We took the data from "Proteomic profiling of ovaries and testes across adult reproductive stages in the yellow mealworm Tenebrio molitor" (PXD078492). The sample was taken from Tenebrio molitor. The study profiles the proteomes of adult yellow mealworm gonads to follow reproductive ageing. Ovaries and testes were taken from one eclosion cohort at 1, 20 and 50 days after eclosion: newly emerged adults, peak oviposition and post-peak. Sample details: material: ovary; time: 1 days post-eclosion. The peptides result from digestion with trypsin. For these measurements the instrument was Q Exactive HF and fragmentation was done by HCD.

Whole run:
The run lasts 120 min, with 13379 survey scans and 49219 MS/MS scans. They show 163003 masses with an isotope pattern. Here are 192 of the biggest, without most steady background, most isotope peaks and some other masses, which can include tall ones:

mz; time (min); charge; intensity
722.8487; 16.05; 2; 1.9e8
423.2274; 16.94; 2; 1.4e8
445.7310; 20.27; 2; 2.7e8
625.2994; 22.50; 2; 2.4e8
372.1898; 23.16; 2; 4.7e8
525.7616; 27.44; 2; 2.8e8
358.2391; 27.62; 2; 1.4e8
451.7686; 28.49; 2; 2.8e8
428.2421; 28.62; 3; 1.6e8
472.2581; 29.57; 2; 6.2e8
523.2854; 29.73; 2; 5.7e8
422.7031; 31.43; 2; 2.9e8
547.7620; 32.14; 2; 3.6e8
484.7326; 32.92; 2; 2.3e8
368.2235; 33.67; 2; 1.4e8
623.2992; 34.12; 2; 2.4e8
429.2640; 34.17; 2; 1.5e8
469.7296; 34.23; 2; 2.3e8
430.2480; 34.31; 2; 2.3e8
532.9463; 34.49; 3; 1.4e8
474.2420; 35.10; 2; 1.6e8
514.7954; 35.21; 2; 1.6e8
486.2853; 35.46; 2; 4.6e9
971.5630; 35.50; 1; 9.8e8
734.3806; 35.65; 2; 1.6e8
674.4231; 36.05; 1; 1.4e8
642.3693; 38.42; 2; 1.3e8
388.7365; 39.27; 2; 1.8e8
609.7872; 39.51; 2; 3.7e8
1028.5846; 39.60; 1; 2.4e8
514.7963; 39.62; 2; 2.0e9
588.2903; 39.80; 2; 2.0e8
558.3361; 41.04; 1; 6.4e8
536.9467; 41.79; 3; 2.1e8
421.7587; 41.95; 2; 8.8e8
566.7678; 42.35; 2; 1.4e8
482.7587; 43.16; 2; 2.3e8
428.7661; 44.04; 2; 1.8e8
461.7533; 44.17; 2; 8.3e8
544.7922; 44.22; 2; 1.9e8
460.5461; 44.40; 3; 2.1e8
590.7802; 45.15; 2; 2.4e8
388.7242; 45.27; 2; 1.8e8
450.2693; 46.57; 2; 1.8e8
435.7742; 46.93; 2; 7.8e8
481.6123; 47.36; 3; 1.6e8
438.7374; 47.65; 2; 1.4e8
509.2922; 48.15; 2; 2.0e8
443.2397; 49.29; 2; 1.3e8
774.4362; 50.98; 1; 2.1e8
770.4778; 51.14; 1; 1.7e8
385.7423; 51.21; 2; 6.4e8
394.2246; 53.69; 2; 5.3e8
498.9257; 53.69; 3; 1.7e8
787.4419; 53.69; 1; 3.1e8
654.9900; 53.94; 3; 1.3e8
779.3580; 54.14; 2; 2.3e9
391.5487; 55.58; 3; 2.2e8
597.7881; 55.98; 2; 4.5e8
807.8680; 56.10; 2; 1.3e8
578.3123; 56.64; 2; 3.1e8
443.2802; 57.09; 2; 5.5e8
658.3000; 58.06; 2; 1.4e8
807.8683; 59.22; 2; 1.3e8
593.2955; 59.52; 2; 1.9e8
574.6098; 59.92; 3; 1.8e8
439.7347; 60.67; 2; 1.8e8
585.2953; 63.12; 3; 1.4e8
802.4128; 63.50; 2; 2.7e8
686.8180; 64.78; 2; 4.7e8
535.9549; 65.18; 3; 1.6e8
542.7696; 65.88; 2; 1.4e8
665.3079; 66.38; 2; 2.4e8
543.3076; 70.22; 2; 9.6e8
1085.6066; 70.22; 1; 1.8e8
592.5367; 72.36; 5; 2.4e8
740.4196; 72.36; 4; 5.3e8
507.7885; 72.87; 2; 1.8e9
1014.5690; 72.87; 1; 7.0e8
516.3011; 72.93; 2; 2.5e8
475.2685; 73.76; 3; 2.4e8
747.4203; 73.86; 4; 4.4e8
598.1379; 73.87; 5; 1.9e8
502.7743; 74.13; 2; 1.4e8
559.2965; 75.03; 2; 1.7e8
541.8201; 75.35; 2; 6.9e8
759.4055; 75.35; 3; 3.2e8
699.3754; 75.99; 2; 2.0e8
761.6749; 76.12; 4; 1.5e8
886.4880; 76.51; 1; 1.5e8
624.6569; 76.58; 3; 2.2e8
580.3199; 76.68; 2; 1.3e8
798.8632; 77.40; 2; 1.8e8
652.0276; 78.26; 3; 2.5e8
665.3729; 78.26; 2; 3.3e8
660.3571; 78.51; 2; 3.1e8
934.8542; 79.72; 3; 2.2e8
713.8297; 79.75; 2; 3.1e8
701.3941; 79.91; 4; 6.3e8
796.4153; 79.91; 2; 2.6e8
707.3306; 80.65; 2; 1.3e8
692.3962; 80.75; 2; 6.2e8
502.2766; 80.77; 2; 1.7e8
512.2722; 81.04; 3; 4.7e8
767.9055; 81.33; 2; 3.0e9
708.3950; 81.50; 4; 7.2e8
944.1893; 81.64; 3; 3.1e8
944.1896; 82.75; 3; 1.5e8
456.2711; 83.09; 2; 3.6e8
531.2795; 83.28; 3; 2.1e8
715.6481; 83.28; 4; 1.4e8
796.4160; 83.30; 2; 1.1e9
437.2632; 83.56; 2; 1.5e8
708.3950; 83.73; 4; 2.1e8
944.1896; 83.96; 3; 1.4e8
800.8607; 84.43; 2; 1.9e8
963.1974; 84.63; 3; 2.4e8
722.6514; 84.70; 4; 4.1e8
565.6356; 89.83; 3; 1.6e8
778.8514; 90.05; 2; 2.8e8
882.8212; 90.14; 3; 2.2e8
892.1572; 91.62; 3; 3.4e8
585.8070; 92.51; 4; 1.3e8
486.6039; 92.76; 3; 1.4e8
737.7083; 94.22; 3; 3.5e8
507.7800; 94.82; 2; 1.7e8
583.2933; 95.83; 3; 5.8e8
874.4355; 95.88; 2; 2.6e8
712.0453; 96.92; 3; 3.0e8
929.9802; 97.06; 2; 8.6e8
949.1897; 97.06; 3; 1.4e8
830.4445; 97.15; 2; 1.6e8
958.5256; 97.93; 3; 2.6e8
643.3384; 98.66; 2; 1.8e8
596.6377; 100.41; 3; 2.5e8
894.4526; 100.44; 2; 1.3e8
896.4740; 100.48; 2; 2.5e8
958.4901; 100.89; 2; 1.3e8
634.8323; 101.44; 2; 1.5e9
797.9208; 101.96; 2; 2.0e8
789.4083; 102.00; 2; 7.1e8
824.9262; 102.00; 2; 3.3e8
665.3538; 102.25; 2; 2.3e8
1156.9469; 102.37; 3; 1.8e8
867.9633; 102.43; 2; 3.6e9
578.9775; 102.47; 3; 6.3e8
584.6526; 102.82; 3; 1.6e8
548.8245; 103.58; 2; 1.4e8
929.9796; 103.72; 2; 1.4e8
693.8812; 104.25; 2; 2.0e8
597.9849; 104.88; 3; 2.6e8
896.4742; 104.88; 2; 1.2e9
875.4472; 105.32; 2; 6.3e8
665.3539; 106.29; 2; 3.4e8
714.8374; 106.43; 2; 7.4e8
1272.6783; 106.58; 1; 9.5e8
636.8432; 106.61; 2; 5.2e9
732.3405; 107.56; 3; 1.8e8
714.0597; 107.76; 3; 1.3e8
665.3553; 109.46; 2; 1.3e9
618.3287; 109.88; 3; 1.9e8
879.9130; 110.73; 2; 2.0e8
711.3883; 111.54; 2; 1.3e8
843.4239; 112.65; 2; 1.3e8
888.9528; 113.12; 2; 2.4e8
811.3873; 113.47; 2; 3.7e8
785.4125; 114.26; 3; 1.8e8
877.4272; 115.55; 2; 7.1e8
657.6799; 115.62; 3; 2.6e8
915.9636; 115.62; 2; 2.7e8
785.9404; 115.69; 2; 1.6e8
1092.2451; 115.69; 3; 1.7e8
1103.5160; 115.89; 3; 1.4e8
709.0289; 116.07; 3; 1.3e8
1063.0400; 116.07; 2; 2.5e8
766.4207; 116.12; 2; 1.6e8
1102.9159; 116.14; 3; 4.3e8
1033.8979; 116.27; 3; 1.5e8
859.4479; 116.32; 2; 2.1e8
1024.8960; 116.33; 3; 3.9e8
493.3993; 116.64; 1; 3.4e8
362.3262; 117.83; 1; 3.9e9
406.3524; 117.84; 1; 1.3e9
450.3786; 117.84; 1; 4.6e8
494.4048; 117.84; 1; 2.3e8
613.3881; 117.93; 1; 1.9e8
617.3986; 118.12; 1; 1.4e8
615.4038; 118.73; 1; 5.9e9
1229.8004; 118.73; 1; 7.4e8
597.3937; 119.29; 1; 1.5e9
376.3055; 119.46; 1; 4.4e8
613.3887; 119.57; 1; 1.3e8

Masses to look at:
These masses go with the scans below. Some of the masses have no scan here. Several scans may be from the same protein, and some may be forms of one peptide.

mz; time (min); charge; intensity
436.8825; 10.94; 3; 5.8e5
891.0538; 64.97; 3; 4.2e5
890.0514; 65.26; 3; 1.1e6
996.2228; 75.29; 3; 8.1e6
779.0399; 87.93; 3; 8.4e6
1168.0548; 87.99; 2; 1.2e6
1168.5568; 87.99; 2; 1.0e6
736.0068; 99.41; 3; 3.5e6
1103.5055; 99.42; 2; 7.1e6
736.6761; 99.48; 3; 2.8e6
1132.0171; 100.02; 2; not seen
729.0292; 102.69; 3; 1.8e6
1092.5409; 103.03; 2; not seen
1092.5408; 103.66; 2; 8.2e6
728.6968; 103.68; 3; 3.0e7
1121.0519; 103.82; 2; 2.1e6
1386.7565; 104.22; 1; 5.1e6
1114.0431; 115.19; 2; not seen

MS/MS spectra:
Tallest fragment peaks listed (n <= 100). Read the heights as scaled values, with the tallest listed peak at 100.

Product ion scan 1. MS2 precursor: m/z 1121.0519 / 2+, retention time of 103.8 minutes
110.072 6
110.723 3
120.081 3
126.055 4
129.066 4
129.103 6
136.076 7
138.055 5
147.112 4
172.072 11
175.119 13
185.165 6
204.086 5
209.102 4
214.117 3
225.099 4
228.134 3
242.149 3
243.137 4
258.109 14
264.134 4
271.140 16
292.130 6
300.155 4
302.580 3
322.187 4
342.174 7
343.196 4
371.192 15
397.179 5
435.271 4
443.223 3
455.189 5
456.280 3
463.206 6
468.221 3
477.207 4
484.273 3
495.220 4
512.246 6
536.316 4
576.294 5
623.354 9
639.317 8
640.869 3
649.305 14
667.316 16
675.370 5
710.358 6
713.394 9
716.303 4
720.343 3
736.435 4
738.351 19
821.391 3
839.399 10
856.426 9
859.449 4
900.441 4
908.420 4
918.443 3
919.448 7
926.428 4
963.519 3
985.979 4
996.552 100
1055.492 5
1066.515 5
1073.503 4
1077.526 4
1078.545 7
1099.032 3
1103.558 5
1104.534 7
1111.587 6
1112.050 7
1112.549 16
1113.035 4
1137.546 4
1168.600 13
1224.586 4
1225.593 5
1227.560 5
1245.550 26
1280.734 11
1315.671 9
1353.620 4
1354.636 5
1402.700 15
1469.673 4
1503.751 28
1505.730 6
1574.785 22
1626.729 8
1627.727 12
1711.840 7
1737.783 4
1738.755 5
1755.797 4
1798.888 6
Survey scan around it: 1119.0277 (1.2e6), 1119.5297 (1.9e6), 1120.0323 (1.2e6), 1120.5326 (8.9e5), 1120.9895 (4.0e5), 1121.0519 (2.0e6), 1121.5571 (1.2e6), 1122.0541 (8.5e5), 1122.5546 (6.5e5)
Possible sequences:
- [+57.0215]-GGVATSHATSFGDPYLSTLFR: more likely than not, 70%
- other: less likely, 30%
Ions assigned: 110.072 -> immonium H, 120.081 -> immonium F, 136.076 -> immonium Y, 172.072 -> b2, 175.119 -> y1, 209.102 -> internal HA, 225.099 -> internal SH, 228.134 -> internal GVA, 271.140 -> b3, 292.130 -> internal SFG, 322.187 -> y2, 342.174 -> b4, 435.271 -> y3, 443.223 -> b5, 512.246 -> b6-H2O, 536.316 -> y4, 576.294 -> y10-NH3(2+), 623.354 -> y5, 639.317 -> a7, 649.305 -> b7-H2O, 667.316 -> b7, 675.370 -> internal PYLSTL, 710.358 -> a8, 720.343 -> b8-H2O, 736.435 -> y6, 738.351 -> b8, 821.391 -> b9-H2O, 839.399 -> b9, 856.426 -> y15(2+), 908.420 -> b10-H2O, 926.428 -> b10, 985.979 -> y18(2+), 996.552 -> y8, 1055.492 -> b11-H2O, 1073.503 -> b11, 1111.587 -> y9, 1112.050 -> parent-H2O(2+), 1112.549 -> parent-NH3(2+), 1168.600 -> y10, 1245.550 -> b13, 1315.671 -> y11, 1402.700 -> y12, 1503.751 -> y13, 1574.785 -> y14, 1711.840 -> y15, 1798.888 -> y16

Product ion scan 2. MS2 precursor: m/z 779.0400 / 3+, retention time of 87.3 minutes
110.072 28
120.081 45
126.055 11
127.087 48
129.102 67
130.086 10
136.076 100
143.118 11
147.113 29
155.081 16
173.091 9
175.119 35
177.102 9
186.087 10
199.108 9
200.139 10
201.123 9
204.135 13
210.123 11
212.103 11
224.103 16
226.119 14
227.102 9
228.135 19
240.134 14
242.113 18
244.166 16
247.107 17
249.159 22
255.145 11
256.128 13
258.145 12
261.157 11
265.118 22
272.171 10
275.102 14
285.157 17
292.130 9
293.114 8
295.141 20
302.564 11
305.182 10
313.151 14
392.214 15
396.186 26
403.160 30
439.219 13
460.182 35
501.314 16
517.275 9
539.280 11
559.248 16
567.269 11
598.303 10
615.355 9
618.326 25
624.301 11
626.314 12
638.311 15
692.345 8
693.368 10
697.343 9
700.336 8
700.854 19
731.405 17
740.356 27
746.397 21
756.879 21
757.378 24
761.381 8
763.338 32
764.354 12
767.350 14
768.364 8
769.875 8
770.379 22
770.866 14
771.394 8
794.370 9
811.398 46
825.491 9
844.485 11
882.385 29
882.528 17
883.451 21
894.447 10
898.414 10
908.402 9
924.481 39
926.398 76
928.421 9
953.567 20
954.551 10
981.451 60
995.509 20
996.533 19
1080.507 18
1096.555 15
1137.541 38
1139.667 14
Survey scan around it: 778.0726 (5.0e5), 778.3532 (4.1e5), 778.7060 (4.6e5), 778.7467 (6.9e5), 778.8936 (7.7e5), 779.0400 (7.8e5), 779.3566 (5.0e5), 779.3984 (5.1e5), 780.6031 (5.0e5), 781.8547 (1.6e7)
Possible sequences:
- KSGGGGDGFYPGSATAIANSFSTGK via the M+1 peak: almost certain, 99%
Ions assigned: 120.081 -> immonium F, 129.102 -> y1-H2O, 130.086 -> y1-NH3, 136.076 -> immonium Y, 147.113 -> y1, 199.108 -> b2-NH3, 204.135 -> y2, 224.103 -> internal PGS-H2O, 242.113 -> internal PGS, 255.145 -> b3-H2O, 256.128 -> b3-NH3, 305.182 -> y3, 313.151 -> b4-NH3, 392.214 -> y4, 539.280 -> y5, 559.248 -> b7, 626.314 -> y6, 740.356 -> y7, 763.338 -> b9, 794.370 -> y8-NH3, 811.398 -> y8, 898.414 -> b20(2+), 924.481 -> y9, 926.398 -> b10, 995.509 -> y10, 1096.555 -> y11

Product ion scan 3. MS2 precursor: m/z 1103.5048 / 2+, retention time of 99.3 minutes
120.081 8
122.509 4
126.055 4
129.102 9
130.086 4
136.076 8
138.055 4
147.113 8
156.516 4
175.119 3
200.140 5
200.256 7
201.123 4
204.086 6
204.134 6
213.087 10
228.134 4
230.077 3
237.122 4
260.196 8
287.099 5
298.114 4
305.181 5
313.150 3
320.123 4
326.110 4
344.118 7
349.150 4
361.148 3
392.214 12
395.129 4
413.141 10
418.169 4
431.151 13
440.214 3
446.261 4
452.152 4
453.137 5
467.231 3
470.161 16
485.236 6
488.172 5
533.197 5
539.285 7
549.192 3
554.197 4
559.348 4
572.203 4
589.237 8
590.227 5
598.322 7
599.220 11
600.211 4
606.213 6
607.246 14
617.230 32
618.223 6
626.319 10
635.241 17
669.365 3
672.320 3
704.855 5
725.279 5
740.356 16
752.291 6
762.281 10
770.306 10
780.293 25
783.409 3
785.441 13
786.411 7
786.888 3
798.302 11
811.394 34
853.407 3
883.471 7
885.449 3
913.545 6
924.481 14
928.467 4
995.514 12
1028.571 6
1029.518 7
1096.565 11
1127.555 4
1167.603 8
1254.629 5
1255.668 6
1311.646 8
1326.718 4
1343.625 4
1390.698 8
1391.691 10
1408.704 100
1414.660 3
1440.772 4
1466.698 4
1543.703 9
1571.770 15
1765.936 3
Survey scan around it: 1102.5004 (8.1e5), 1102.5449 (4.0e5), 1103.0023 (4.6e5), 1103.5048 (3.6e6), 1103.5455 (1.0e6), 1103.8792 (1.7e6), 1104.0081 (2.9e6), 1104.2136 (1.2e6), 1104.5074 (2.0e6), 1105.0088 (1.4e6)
Possible sequences:
- SGGGGDGFYPGSATAIANSFSTGK: almost certain, 99%
Ions assigned: 120.081 -> immonium F, 129.102 -> y1-H2O, 130.086 -> y1-NH3, 136.076 -> immonium Y, 147.113 -> y1, 204.134 -> y2, 230.077 -> internal GGD, 287.099 -> internal GGGD, 298.114 -> b5-H2O, 305.181 -> y3, 313.150 -> internal PGSA, 320.123 -> internal DGF, 349.150 -> internal NSF, 392.214 -> y4, 413.141 -> b6-H2O, 431.151 -> b6, 470.161 -> b7-H2O, 485.236 -> internal PGSATA, 488.172 -> b7, 539.285 -> y5, 607.246 -> a8, 617.230 -> b8-H2O, 626.319 -> y6, 635.241 -> b8, 704.855 -> y15(2+), 740.356 -> y7, 770.306 -> a9, 780.293 -> b9-H2O, 798.302 -> b9, 811.394 -> y8, 924.481 -> y9, 995.514 -> y10, 1096.565 -> y11, 1167.603 -> y12, 1254.629 -> y13, 1311.646 -> y14, 1390.698 -> y15-H2O, 1391.691 -> y15-H2O isotope, 1408.704 -> y15, 1571.770 -> y16

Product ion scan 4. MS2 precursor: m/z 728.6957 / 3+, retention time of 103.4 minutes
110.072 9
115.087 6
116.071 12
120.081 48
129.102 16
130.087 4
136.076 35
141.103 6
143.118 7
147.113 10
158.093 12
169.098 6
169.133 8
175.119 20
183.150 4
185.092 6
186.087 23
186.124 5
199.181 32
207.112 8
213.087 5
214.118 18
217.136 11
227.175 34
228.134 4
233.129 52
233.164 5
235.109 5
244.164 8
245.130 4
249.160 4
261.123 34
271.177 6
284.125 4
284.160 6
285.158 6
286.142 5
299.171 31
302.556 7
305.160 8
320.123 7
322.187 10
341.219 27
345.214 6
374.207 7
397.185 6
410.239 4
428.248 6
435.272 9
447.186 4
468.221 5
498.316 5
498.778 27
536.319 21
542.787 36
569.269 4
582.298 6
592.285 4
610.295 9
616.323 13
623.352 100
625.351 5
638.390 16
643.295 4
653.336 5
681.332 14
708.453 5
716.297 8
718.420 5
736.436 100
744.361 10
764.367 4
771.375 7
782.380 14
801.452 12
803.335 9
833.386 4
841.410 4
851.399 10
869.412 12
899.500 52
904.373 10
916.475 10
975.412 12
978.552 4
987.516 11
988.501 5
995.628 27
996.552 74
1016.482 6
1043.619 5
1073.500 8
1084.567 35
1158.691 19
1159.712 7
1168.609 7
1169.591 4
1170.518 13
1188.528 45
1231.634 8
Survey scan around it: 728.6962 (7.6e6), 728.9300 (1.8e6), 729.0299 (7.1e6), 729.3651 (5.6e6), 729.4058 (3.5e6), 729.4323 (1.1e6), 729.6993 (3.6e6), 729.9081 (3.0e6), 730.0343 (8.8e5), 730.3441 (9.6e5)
Possible sequences:
- GGVATSHATSFGDPYLSTLFR: almost certain, 99%
Ions assigned: 110.072 -> immonium H, 120.081 -> immonium F, 136.076 -> immonium Y, 158.093 -> y1-NH3, 175.119 -> y1, 185.092 -> internal DP-CO, 186.124 -> a3, 207.112 -> internal SF-CO, 213.087 -> internal DP, 214.118 -> b3, 228.134 -> internal GVA, 233.129 -> internal PY-CO, 235.109 -> internal SF, 261.123 -> internal PY, 285.158 -> b4, 305.160 -> y2-NH3, 320.123 -> internal FGD, 322.187 -> y2, 374.207 -> internal PYL, 397.185 -> internal ATSH, 435.272 -> y3, 498.778 -> y8(2+), 536.319 -> y4, 582.298 -> a7, 592.285 -> b7-H2O, 610.295 -> b7, 623.352 -> y5, 643.295 -> b14(2+), 653.336 -> a8, 681.332 -> b8, 718.420 -> y6-H2O, 736.436 -> y6, 764.367 -> b9-H2O, 782.380 -> b9, 851.399 -> b10-H2O, 869.412 -> b10, 899.500 -> y7, 996.552 -> y8, 1016.482 -> b11, 1073.500 -> b12, 1168.609 -> y10, 1170.518 -> b13-H2O, 1188.528 -> b13

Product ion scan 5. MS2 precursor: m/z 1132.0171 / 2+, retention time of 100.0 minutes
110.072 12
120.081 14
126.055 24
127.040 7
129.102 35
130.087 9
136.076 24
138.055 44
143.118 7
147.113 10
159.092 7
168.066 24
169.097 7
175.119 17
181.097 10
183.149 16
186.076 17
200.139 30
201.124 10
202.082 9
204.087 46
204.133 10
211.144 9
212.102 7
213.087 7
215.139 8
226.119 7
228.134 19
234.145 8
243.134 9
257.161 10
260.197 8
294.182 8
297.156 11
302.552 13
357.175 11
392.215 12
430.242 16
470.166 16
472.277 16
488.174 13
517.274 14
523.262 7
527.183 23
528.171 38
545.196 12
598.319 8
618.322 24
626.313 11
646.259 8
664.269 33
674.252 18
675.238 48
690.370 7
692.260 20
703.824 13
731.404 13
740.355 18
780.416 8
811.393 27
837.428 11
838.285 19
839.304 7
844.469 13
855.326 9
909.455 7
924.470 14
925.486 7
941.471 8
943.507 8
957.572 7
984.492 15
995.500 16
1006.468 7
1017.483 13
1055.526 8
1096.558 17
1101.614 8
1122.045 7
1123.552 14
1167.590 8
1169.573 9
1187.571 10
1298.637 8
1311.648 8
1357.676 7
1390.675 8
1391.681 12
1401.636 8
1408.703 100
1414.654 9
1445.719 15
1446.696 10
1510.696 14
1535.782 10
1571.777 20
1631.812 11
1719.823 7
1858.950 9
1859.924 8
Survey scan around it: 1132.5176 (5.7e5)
Possible sequences:
- SGGGGD[+57.0215]GFYPGSATAIANSFSTGK: about even, 40%
- [+57.0215]-SGGGGDGFYPGSATAIANSFSTGK: less likely, 10%
- other: about even, 50%
The doubt is over which residue is modified.
Ions assigned under the best match: 120.081 -> immonium F, 129.102 -> y1-H2O, 130.087 -> y1-NH3, 136.076 -> immonium Y, 147.113 -> y1, 202.082 -> b3, 204.133 -> y2, 392.215 -> y4, 470.166 -> b6-H2O, 488.174 -> b6, 527.183 -> b7-H2O, 545.196 -> b7, 626.313 -> y6, 664.269 -> a8, 674.252 -> b8-H2O, 692.260 -> b8, 740.355 -> y7, 811.393 -> y8, 855.326 -> b9, 924.470 -> y9, 995.500 -> y10, 1096.558 -> y11, 1167.590 -> y12, 1311.648 -> y14, 1390.675 -> y15-H2O, 1391.681 -> y15-NH3, 1408.703 -> y15, 1571.777 -> y16

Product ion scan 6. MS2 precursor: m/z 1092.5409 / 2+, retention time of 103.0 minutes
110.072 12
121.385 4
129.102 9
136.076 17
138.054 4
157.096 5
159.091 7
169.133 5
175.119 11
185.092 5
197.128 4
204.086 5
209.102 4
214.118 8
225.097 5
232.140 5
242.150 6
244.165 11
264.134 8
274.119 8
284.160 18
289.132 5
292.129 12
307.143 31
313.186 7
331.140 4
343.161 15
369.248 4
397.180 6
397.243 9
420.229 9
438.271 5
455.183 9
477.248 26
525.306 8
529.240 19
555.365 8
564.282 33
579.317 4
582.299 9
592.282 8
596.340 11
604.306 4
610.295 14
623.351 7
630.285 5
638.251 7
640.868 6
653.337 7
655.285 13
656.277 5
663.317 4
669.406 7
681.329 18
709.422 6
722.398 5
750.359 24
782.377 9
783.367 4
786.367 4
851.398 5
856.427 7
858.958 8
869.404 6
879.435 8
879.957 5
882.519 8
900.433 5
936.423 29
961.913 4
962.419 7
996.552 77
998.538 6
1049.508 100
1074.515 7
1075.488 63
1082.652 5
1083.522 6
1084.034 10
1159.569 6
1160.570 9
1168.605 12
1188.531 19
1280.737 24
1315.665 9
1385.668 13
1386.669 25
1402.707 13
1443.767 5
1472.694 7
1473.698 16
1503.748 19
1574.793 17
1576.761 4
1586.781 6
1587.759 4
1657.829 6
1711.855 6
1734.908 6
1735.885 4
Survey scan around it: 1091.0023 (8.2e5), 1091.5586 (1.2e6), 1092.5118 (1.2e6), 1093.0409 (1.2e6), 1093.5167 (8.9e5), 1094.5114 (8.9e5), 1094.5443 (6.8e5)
Same neutral mass as scan 4, in a different charge state and at about the same time. Recurring here: that scan's b8, b9, b10, b13, y1, y5, y8 and y10.
Possible sequences:
- GGVATSHATSFGDPYLSTLFR: almost certain, 99%
Ions assigned: 110.072 -> immonium H, 136.076 -> immonium Y, 175.119 -> y1, 214.118 -> b3, 274.119 -> internal SFG-H2O, 292.129 -> internal SFG, 397.180 -> internal ATSH, 582.299 -> a7, 592.282 -> b7-H2O, 610.295 -> b7, 623.351 -> y5, 653.337 -> a8, 663.317 -> b8-H2O, 681.329 -> b8, 782.377 -> b9, 851.398 -> b10-H2O, 856.427 -> y15(2+), 869.404 -> b10, 996.552 -> y8, 1083.522 -> parent-H2O(2+), 1084.034 -> parent-NH3(2+), 1168.605 -> y10, 1188.531 -> b13, 1315.665 -> y11, 1385.668 -> y12-NH3, 1402.707 -> y12, 1503.748 -> y13, 1574.793 -> y14, 1711.855 -> y15
Likely also present: SPVLQALSPEPSEEIC[+57.0215]SLPK (2+), giving 185.092 -> b2, 244.165 -> y2, 284.160 -> b3, 397.243 -> b4, 525.306 -> b5, 596.340 -> b6, 709.422 -> b7, 1159.569 -> y10, 1472.694 -> y13

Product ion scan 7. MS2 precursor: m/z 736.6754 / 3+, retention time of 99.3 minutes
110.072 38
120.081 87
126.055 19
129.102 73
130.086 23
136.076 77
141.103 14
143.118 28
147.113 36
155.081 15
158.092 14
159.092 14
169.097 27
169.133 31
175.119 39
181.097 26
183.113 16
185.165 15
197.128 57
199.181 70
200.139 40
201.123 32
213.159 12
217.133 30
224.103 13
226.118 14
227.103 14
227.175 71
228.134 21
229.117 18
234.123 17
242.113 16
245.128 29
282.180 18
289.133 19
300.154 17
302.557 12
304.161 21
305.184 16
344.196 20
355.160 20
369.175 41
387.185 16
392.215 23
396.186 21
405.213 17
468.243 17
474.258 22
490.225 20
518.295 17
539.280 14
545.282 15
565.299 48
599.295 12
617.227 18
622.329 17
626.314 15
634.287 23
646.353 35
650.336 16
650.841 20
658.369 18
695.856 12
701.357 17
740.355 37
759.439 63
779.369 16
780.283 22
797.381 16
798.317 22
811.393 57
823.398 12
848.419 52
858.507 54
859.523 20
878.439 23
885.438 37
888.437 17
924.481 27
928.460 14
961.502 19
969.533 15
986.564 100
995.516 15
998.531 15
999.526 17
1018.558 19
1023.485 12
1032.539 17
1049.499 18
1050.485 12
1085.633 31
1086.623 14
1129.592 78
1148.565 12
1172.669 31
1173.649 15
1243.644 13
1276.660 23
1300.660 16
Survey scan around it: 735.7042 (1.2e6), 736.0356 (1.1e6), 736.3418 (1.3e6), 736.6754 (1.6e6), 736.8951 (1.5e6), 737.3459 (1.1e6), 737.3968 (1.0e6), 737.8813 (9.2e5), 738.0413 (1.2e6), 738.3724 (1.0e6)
Possible sequences:
- SGGGGDGFYPGSATAIANSFSTGK via the M+2 peak: highly likely, 90%
Ions assigned: 120.081 -> immonium F, 129.102 -> y1-H2O, 130.086 -> y1-NH3, 136.076 -> immonium Y, 147.113 -> y1, 305.184 -> y3, 392.215 -> y4, 539.280 -> y5, 617.227 -> b8-H2O, 626.314 -> y6, 695.856 -> y15-H2O(2+), 740.355 -> y7, 780.283 -> b9-H2O, 798.317 -> b9, 811.393 -> y8, 888.437 -> y18(2+), 924.481 -> y9, 995.516 -> y10

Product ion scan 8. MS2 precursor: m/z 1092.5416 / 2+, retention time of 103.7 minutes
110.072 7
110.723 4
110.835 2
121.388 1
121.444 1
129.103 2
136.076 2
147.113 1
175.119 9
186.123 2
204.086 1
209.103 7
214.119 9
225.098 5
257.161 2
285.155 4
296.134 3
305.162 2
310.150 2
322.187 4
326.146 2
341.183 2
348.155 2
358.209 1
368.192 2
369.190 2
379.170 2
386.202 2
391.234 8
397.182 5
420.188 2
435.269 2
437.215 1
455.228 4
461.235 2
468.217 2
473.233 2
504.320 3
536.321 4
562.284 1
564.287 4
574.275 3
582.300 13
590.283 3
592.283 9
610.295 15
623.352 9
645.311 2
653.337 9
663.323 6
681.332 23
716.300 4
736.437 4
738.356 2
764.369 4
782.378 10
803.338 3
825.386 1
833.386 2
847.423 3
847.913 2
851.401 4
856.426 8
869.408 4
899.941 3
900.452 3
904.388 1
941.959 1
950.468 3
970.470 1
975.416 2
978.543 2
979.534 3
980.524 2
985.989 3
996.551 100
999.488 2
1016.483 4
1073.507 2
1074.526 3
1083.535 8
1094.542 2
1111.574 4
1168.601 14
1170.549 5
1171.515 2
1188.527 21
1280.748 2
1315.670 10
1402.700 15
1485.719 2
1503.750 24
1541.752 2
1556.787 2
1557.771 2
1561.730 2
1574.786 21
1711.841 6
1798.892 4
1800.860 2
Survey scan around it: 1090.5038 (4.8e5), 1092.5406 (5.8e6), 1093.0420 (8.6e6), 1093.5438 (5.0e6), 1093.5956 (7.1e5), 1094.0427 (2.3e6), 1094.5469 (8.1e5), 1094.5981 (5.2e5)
The same precursor as scan 6. Recurring here: that scan's y8, y10, y11, y12, y13, y14, y15 and y15(2+).
Possible sequences:
- GGVATSHATSFGDPYLSTLFR: almost certain, 99%
Ions assigned: 110.072 -> immonium H, 136.076 -> immonium Y, 175.119 -> y1, 186.123 -> a3, 209.103 -> internal HA, 214.119 -> b3, 225.098 -> internal SH, 257.161 -> a4, 285.155 -> b4, 296.134 -> internal SHA, 305.162 -> y2-NH3, 310.150 -> internal HAT, 322.187 -> y2, 326.146 -> internal TSH, 358.209 -> a5, 368.192 -> b5-H2O, 386.202 -> b5, 397.182 -> internal ATSH, 435.269 -> y3, 455.228 -> b6-H2O, 473.233 -> b6, 536.321 -> y4, 562.284 -> internal PYLST, 582.300 -> a7, 592.283 -> b7-H2O, 610.295 -> b7, 623.352 -> y5, 653.337 -> a8, 663.323 -> b8-H2O, 681.332 -> b8, 736.437 -> y6, 764.369 -> b9-H2O, 782.378 -> b9, 847.423 -> y15-H2O(2+), 847.913 -> y15-NH3(2+), 851.401 -> b10-H2O, 856.426 -> y15(2+), 869.408 -> b10, 899.941 -> y16(2+), 941.959 -> y17-NH3(2+), 950.468 -> y17(2+), 978.543 -> y8-H2O, 979.534 -> y8-NH3, 985.989 -> y18(2+), 996.551 -> y8, 1016.483 -> b11, 1073.507 -> b12, 1083.535 -> parent-H2O(2+), 1094.542 -> y9-NH3, 1111.574 -> y9, 1168.601 -> y10, 1188.527 -> b13, 1315.670 -> y11, 1402.700 -> y12, 1503.750 -> y13, 1556.787 -> y14-H2O, 1557.771 -> y14-NH3, 1561.730 -> b16, 1574.786 -> y14, 1711.841 -> y15, 1798.892 -> y16

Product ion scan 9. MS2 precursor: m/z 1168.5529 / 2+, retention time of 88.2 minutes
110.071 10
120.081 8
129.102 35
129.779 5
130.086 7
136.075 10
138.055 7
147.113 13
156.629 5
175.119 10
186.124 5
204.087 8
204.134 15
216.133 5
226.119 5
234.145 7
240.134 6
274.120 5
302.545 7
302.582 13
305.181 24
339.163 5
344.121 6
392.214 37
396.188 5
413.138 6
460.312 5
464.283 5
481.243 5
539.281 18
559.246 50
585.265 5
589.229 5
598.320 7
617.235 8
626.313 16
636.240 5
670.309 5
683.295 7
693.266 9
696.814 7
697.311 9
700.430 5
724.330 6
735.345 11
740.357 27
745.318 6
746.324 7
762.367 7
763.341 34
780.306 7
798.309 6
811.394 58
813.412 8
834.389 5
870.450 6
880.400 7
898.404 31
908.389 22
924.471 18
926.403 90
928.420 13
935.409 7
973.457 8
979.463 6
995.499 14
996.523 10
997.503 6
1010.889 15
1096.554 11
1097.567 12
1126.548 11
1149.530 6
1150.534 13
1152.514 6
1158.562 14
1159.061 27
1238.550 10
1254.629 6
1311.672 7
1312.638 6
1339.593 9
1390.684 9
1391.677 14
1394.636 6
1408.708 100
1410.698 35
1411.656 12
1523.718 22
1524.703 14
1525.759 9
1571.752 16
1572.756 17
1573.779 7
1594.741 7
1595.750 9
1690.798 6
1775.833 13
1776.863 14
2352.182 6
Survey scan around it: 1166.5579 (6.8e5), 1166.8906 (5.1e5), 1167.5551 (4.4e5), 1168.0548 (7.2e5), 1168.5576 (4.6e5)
Possible sequences:
- KSGGGGDGFYPGSATAIANSFSTGK via the M+2 peak: almost certain, 99%
Ions assigned: 120.081 -> immonium F, 129.102 -> y1-H2O, 130.086 -> y1-NH3, 136.075 -> immonium Y, 147.113 -> y1, 186.124 -> y2-H2O, 204.134 -> y2, 216.133 -> b2, 305.181 -> y3, 392.214 -> y4, 539.281 -> y5, 559.246 -> b7, 626.313 -> y6, 670.309 -> b15(2+), 696.814 -> b16-H2O(2+), 697.311 -> b16-NH3(2+), 735.345 -> a9, 740.357 -> y7, 745.318 -> b9-H2O, 746.324 -> b9-NH3, 762.367 -> b17(2+), 763.341 -> b9, 811.394 -> y8, 898.404 -> b20(2+), 908.389 -> b10-H2O, 924.471 -> y9, 926.403 -> b10, 995.499 -> y10, 1096.554 -> y11, 1097.567 -> y11 isotope, 1158.562 -> parent-H2O(2+), 1159.061 -> parent-NH3(2+), 1238.550 -> b14, 1254.629 -> y13, 1311.672 -> y14, 1339.593 -> b15, 1390.684 -> y15-H2O, 1391.677 -> y15-NH3, 1408.708 -> y15, 1523.718 -> b17, 1571.752 -> y16, 1572.756 -> y16 isotope, 1594.741 -> b18, 1595.750 -> b18 isotope, 1690.798 -> b19-H2O, 1775.833 -> y18

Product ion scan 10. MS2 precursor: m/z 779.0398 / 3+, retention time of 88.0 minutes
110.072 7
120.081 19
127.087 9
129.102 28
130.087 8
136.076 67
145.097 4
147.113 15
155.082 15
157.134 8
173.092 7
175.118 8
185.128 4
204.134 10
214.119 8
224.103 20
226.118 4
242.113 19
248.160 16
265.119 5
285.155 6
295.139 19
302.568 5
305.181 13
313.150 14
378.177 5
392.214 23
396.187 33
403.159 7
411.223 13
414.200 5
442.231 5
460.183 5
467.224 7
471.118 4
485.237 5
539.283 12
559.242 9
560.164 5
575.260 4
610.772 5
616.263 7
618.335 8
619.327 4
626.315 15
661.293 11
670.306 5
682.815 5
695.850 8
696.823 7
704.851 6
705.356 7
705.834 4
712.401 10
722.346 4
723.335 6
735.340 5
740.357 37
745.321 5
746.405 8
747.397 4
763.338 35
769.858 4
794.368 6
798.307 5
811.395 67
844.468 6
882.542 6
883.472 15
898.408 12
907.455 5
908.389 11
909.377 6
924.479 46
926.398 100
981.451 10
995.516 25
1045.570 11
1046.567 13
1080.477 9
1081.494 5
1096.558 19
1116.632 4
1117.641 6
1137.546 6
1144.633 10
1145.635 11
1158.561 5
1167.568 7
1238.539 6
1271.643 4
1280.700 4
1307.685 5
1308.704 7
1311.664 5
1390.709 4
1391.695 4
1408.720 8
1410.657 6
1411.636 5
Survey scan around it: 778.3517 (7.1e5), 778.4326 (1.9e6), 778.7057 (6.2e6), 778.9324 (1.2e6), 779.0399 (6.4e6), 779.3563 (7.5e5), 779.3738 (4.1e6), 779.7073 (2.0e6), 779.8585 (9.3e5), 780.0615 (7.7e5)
Possible sequences:
- KSGGGGDGFYPGSATAIANSFSTGK via the M+1 peak: almost certain, 99%
Ions assigned: 120.081 -> immonium F, 127.087 -> internal PG-CO, 129.102 -> y1-H2O, 130.087 -> y1-NH3, 136.076 -> immonium Y, 145.097 -> internal AT-CO, 147.113 -> y1, 155.082 -> internal PG, 157.134 -> internal AI-CO, 173.092 -> internal AT, 185.128 -> internal AI, 204.134 -> y2, 224.103 -> internal PGS-H2O, 242.113 -> internal PGS, 305.181 -> y3, 313.150 -> b4-NH3, 392.214 -> y4, 414.200 -> internal PGSAT, 485.237 -> internal PGSATA, 539.283 -> y5, 559.242 -> b7, 575.260 -> b13-H2O(2+), 610.772 -> b14-H2O(2+), 616.263 -> b8, 626.315 -> y6, 661.293 -> b15-H2O(2+), 670.306 -> b15(2+), 695.850 -> y15-H2O(2+), 696.823 -> b16-H2O(2+), 704.851 -> y15(2+), 705.356 -> y15(2+) isotope, 722.346 -> y7-H2O, 723.335 -> y7-NH3, 735.340 -> a9, 740.357 -> y7, 745.321 -> b9-H2O, 763.338 -> b9, 794.368 -> y8-NH3, 811.395 -> y8, 898.408 -> b20(2+), 907.455 -> y9-NH3, 908.389 -> b10-H2O, 909.377 -> b10-NH3, 924.479 -> y9, 926.398 -> b10, 995.516 -> y10, 1080.477 -> b12, 1096.558 -> y11, 1238.539 -> b14, 1311.664 -> y14, 1390.709 -> y15-H2O, 1391.695 -> y15-NH3, 1408.720 -> y15

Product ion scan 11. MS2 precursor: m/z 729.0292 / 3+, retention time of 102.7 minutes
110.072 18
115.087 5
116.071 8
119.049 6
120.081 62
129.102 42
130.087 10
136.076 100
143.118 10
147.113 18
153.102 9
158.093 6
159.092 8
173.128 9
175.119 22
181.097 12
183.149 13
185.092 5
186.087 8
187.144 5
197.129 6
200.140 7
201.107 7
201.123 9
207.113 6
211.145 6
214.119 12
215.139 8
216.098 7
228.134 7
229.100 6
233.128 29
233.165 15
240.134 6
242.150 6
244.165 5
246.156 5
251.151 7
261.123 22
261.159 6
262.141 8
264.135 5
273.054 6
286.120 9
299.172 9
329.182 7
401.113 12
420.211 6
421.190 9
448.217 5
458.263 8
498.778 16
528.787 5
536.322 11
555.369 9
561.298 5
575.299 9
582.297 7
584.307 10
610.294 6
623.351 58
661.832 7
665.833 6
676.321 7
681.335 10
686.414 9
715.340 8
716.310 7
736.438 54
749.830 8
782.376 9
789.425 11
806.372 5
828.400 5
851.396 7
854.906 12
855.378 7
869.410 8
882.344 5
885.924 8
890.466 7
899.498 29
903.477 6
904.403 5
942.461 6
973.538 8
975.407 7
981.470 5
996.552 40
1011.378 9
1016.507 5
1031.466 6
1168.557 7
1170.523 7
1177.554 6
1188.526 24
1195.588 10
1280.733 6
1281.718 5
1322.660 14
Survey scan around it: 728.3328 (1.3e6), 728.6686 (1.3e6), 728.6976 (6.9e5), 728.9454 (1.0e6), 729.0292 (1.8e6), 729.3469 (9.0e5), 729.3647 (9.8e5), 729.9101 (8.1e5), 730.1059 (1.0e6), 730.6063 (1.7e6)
Possible sequences:
- GGVATSHATSFGDPYLSTLFR via the M+1 peak: almost certain, 99%
Ions assigned: 110.072 -> immonium H, 120.081 -> immonium F, 136.076 -> immonium Y, 158.093 -> y1-NH3, 173.128 -> internal LS-CO, 175.119 -> y1, 187.144 -> internal TL-CO, 197.129 -> internal TL-H2O, 201.123 -> internal LS, 214.119 -> b3, 215.139 -> internal TL, 228.134 -> internal GVA, 233.128 -> internal PY-CO, 233.165 -> internal LF-CO, 261.123 -> internal PY, 261.159 -> internal LF, 329.182 -> internal GVAT, 498.778 -> y8(2+), 536.322 -> y4, 582.297 -> a7, 610.294 -> b7, 623.351 -> y5, 681.335 -> b8, 736.438 -> y6, 782.376 -> b9, 851.396 -> b10-H2O, 869.410 -> b10, 899.498 -> y7, 996.552 -> y8, 1170.523 -> b13-H2O, 1188.526 -> b13

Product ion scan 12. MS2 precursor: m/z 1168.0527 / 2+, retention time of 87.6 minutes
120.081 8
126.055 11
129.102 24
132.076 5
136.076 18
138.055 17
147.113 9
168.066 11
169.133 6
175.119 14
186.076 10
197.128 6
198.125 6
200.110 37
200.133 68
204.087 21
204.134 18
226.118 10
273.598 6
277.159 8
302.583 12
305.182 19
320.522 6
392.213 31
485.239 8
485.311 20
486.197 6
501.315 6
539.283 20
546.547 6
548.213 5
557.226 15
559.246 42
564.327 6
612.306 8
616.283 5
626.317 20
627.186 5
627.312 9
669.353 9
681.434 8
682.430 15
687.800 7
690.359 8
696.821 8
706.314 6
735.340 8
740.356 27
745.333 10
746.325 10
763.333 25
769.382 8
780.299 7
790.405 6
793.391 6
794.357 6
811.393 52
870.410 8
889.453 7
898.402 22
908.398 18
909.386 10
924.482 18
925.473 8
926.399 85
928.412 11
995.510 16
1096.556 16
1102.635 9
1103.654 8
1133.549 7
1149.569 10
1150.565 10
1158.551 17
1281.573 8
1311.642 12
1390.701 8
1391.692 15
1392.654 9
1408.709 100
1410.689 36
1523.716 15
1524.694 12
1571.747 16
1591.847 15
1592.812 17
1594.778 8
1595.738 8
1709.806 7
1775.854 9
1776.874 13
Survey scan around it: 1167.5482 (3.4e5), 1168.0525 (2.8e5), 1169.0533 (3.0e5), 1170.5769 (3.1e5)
Possible sequences:
- KSGGGGDGFYPGSATAIANSFSTGK via the M+1 peak: almost certain, 99%
Ions assigned: 120.081 -> immonium F, 129.102 -> y1-H2O, 136.076 -> immonium Y, 147.113 -> y1, 198.125 -> b2-H2O, 204.134 -> y2, 305.182 -> y3, 392.213 -> y4, 539.283 -> y5, 559.246 -> b7, 626.317 -> y6, 696.821 -> b16-H2O(2+), 735.340 -> a9, 740.356 -> y7, 745.333 -> b9-H2O, 746.325 -> b9-NH3, 763.333 -> b9, 793.391 -> y8-H2O, 794.357 -> y8-NH3, 811.393 -> y8, 898.402 -> b20(2+), 908.398 -> b10-H2O, 909.386 -> b10-NH3, 924.482 -> y9, 926.399 -> b10, 995.510 -> y10, 1096.556 -> y11, 1149.569 -> y12-H2O, 1150.565 -> y12-NH3, 1158.551 -> parent-H2O(2+), 1311.642 -> y14, 1390.701 -> y15-H2O, 1391.692 -> y15-NH3, 1408.709 -> y15, 1523.716 -> b17, 1571.747 -> y16, 1594.778 -> b18, 1775.854 -> y18

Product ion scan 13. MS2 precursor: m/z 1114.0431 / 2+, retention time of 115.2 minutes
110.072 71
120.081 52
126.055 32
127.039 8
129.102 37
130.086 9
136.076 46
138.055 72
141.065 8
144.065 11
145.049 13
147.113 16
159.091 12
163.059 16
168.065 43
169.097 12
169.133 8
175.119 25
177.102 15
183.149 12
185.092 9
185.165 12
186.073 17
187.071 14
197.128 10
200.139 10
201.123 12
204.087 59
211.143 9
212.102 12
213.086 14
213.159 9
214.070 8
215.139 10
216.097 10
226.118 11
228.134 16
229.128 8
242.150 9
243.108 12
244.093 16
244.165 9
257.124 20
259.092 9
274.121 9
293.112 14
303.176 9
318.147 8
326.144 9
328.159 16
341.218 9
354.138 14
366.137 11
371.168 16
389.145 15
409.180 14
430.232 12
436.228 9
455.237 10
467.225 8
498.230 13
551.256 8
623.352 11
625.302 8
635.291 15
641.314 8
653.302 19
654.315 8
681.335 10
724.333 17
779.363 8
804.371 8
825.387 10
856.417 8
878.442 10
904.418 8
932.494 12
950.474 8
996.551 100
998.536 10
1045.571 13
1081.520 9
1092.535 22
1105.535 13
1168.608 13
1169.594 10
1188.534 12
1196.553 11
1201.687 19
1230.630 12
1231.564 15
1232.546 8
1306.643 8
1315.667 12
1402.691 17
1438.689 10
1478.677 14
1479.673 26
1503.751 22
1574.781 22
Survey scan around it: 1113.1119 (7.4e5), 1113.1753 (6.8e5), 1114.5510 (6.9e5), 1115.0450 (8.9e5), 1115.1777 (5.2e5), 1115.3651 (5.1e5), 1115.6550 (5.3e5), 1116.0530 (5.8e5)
Relative to scan 8, this peptide measures about 43.00 Da heavier. The peaks in common include scan 8's y8, y10, y11, y12, y13, y14, y15(2+) and y17(2+). Moved by the same mass: scan 8's b3 to 257.124, b4 to 328.159, b7 to 653.302, b8 to 724.333, b9 to 825.387.
Possible sequences:
- [+43.0058]-GGVATSHATSFGDPYLSTLFR: more likely than not, 80%
- other: less likely, 20%
Ions assigned: 110.072 -> immonium H, 120.081 -> immonium F, 136.076 -> immonium Y, 175.119 -> y1, 228.134 -> internal GVA, 229.128 -> a3, 257.124 -> b3, 326.144 -> internal TSH, 328.159 -> b4, 498.230 -> b6-H2O, 623.352 -> y5, 625.302 -> a7, 635.291 -> b7-H2O, 653.302 -> b7, 724.333 -> b8, 825.387 -> b9, 856.417 -> y15(2+), 950.474 -> y17(2+), 996.551 -> y8, 1105.535 -> parent-NH3(2+), 1168.608 -> y10, 1315.667 -> y11, 1402.691 -> y12, 1503.751 -> y13, 1574.781 -> y14

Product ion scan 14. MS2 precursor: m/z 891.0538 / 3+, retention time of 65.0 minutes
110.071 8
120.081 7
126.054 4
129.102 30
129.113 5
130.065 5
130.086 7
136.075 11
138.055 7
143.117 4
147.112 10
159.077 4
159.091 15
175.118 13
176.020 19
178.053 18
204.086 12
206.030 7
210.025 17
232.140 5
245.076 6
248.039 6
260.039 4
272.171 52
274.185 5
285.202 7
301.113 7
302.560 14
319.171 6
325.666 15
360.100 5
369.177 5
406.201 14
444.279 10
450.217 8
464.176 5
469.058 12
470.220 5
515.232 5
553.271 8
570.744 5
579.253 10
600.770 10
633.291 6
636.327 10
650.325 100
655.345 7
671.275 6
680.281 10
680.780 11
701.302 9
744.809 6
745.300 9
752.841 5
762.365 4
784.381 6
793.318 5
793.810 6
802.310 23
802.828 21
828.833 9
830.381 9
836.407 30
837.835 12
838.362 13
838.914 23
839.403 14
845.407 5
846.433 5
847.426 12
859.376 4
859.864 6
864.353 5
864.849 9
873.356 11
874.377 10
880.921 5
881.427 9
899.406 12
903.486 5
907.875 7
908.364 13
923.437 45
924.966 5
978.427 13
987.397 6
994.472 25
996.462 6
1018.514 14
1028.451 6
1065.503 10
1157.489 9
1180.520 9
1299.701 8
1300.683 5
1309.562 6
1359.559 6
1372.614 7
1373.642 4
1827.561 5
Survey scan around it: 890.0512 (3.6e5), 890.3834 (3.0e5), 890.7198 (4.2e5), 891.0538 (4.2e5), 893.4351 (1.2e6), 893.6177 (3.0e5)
Possible sequences:
- RKPSADEDEESDEDAASWPFSSGR via the M+3 peak: almost certain, 99%
Ions assigned: 120.081 -> immonium F, 129.113 -> a1, 159.077 -> internal SA, 159.091 -> immonium W, 175.118 -> y1, 232.140 -> y2, 245.076 -> internal DE, 285.202 -> b2, 319.171 -> y3, 325.666 -> y6(2+), 360.100 -> internal DED, 406.201 -> y4, 450.217 -> b8(2+), 553.271 -> y5, 570.744 -> b10-NH3(2+), 579.253 -> b10(2+), 633.291 -> y6-NH3, 650.325 -> y6, 655.345 -> b6, 671.275 -> b12-H2O(2+), 680.281 -> b12(2+), 680.780 -> b12(2+) isotope, 744.809 -> b13(2+), 784.381 -> b7, 793.318 -> b14-H2O(2+), 793.810 -> b14-NH3(2+), 802.310 -> b14(2+), 828.833 -> b15-H2O(2+), 836.407 -> y7, 837.835 -> b15(2+), 864.353 -> b16-H2O(2+), 864.849 -> b16-NH3(2+), 873.356 -> b16(2+), 881.427 -> b8-H2O, 899.406 -> b8, 907.875 -> b17-H2O(2+), 908.364 -> b17-NH3(2+), 923.437 -> y8, 994.472 -> y9, 1028.451 -> b9, 1065.503 -> y10, 1157.489 -> b10, 1180.520 -> y11, 1309.562 -> y12, 1359.559 -> b12

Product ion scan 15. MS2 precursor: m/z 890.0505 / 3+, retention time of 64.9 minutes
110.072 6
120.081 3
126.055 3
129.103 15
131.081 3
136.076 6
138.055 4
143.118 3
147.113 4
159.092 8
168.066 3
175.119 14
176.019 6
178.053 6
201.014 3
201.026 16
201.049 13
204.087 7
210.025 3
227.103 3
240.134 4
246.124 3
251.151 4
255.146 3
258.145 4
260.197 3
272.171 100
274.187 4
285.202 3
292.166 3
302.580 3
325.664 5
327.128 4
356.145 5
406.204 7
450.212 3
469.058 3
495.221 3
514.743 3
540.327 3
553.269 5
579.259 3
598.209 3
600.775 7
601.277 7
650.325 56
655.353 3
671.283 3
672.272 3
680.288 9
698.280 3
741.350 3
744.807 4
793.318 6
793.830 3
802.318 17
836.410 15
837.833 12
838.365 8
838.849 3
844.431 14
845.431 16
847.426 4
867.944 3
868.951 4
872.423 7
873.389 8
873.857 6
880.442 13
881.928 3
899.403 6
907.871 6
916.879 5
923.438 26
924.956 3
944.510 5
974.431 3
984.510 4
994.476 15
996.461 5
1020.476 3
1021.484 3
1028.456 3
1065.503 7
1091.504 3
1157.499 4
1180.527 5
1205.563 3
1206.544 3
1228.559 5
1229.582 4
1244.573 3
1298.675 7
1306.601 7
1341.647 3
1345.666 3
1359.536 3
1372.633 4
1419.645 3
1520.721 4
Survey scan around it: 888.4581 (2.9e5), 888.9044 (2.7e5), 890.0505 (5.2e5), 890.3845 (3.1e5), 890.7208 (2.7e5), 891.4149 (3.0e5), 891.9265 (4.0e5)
Possible sequences:
- RKPSADEDEESDEDAASWPFSSGR: almost certain, 99%
Ions assigned: 120.081 -> immonium F, 159.092 -> immonium W, 175.119 -> y1, 285.202 -> b2, 325.664 -> y6(2+), 406.204 -> y4, 450.212 -> b8(2+), 514.743 -> b9(2+), 540.327 -> b5, 553.269 -> y5, 579.259 -> b10(2+), 650.325 -> y6, 655.353 -> b6, 671.283 -> b12-H2O(2+), 680.288 -> b12(2+), 744.807 -> b13(2+), 793.318 -> b14-H2O(2+), 802.318 -> b14(2+), 836.410 -> y7, 837.833 -> b15(2+), 907.871 -> b17-H2O(2+), 916.879 -> b17(2+), 923.438 -> y8, 994.476 -> y9, 1028.456 -> b9, 1065.503 -> y10, 1157.499 -> b10, 1180.527 -> y11

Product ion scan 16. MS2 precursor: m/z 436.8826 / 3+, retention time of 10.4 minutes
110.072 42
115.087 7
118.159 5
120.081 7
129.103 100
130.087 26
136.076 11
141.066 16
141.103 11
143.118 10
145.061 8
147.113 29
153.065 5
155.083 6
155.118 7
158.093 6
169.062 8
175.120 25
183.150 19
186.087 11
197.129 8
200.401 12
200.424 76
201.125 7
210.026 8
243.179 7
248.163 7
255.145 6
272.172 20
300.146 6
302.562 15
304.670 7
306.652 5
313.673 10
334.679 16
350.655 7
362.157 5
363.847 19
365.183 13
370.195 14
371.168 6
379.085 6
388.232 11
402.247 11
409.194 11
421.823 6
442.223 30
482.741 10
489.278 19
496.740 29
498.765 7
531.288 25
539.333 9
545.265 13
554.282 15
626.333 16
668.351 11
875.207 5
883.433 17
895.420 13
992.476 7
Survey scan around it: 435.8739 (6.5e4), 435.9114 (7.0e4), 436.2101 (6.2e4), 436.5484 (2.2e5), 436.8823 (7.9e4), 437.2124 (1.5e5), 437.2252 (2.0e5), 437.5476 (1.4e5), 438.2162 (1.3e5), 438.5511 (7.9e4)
Possible sequences: no reliable match

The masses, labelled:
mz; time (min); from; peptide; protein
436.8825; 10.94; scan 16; no label; -
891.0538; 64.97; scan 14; RKPSADEDEESDEDAASWPFSSGR via the M+3 peak; Fibronectin type-III domain-containing protein (A0A8J6LH00)
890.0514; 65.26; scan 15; RKPSADEDEESDEDAASWPFSSGR; Fibronectin type-III domain-containing protein (A0A8J6LH00)
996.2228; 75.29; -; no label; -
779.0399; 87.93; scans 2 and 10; KSGGGGDGFYPGSATAIANSFSTGK via the M+1 peak; Fibronectin type-III domain-containing protein (A0A8J6LH00)
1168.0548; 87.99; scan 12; KSGGGGDGFYPGSATAIANSFSTGK via the M+1 peak; Fibronectin type-III domain-containing protein (A0A8J6LH00)
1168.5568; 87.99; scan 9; KSGGGGDGFYPGSATAIANSFSTGK via the M+2 peak; Fibronectin type-III domain-containing protein (A0A8J6LH00)
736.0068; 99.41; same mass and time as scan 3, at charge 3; SGGGGDGFYPGSATAIANSFSTGK; Fibronectin type-III domain-containing protein (A0A8J6LH00)
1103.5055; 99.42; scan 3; SGGGGDGFYPGSATAIANSFSTGK; Fibronectin type-III domain-containing protein (A0A8J6LH00)
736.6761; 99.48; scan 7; SGGGGDGFYPGSATAIANSFSTGK via the M+2 peak; Fibronectin type-III domain-containing protein (A0A8J6LH00)
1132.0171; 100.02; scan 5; SGGGGD[+57.0215]GFYPGSATAIANSFSTGK (only a guess); Fibronectin type-III domain-containing protein (A0A8J6LH00), if the peptide is right
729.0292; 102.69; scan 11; GGVATSHATSFGDPYLSTLFR via the M+1 peak; Fibronectin type-III domain-containing protein (A0A8J6LH00)
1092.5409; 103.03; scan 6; GGVATSHATSFGDPYLSTLFR; Fibronectin type-III domain-containing protein (A0A8J6LH00)
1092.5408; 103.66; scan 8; GGVATSHATSFGDPYLSTLFR; Fibronectin type-III domain-containing protein (A0A8J6LH00)
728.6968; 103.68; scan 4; GGVATSHATSFGDPYLSTLFR; Fibronectin type-III domain-containing protein (A0A8J6LH00)
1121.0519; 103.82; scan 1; [+57.0215]-GGVATSHATSFGDPYLSTLFR (uncertain); Fibronectin type-III domain-containing protein (A0A8J6LH00), if the peptide is right
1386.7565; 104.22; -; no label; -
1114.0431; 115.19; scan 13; [+43.0058]-GGVATSHATSFGDPYLSTLFR (uncertain); Fibronectin type-III domain-containing protein (A0A8J6LH00), if the peptide is right

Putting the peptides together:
- Scans 2, 3, 4, 6, 7, 8, 9, 10, 11, 12, 14 and 15: 4 peptides of Fibronectin type-III domain-containing protein (GEV33_000403, A0A8J6LH00). These scans cover residues 1438-1461 and 1484-1529 of its 1713 residues. Scans 1, 5 and 13 may belong here too.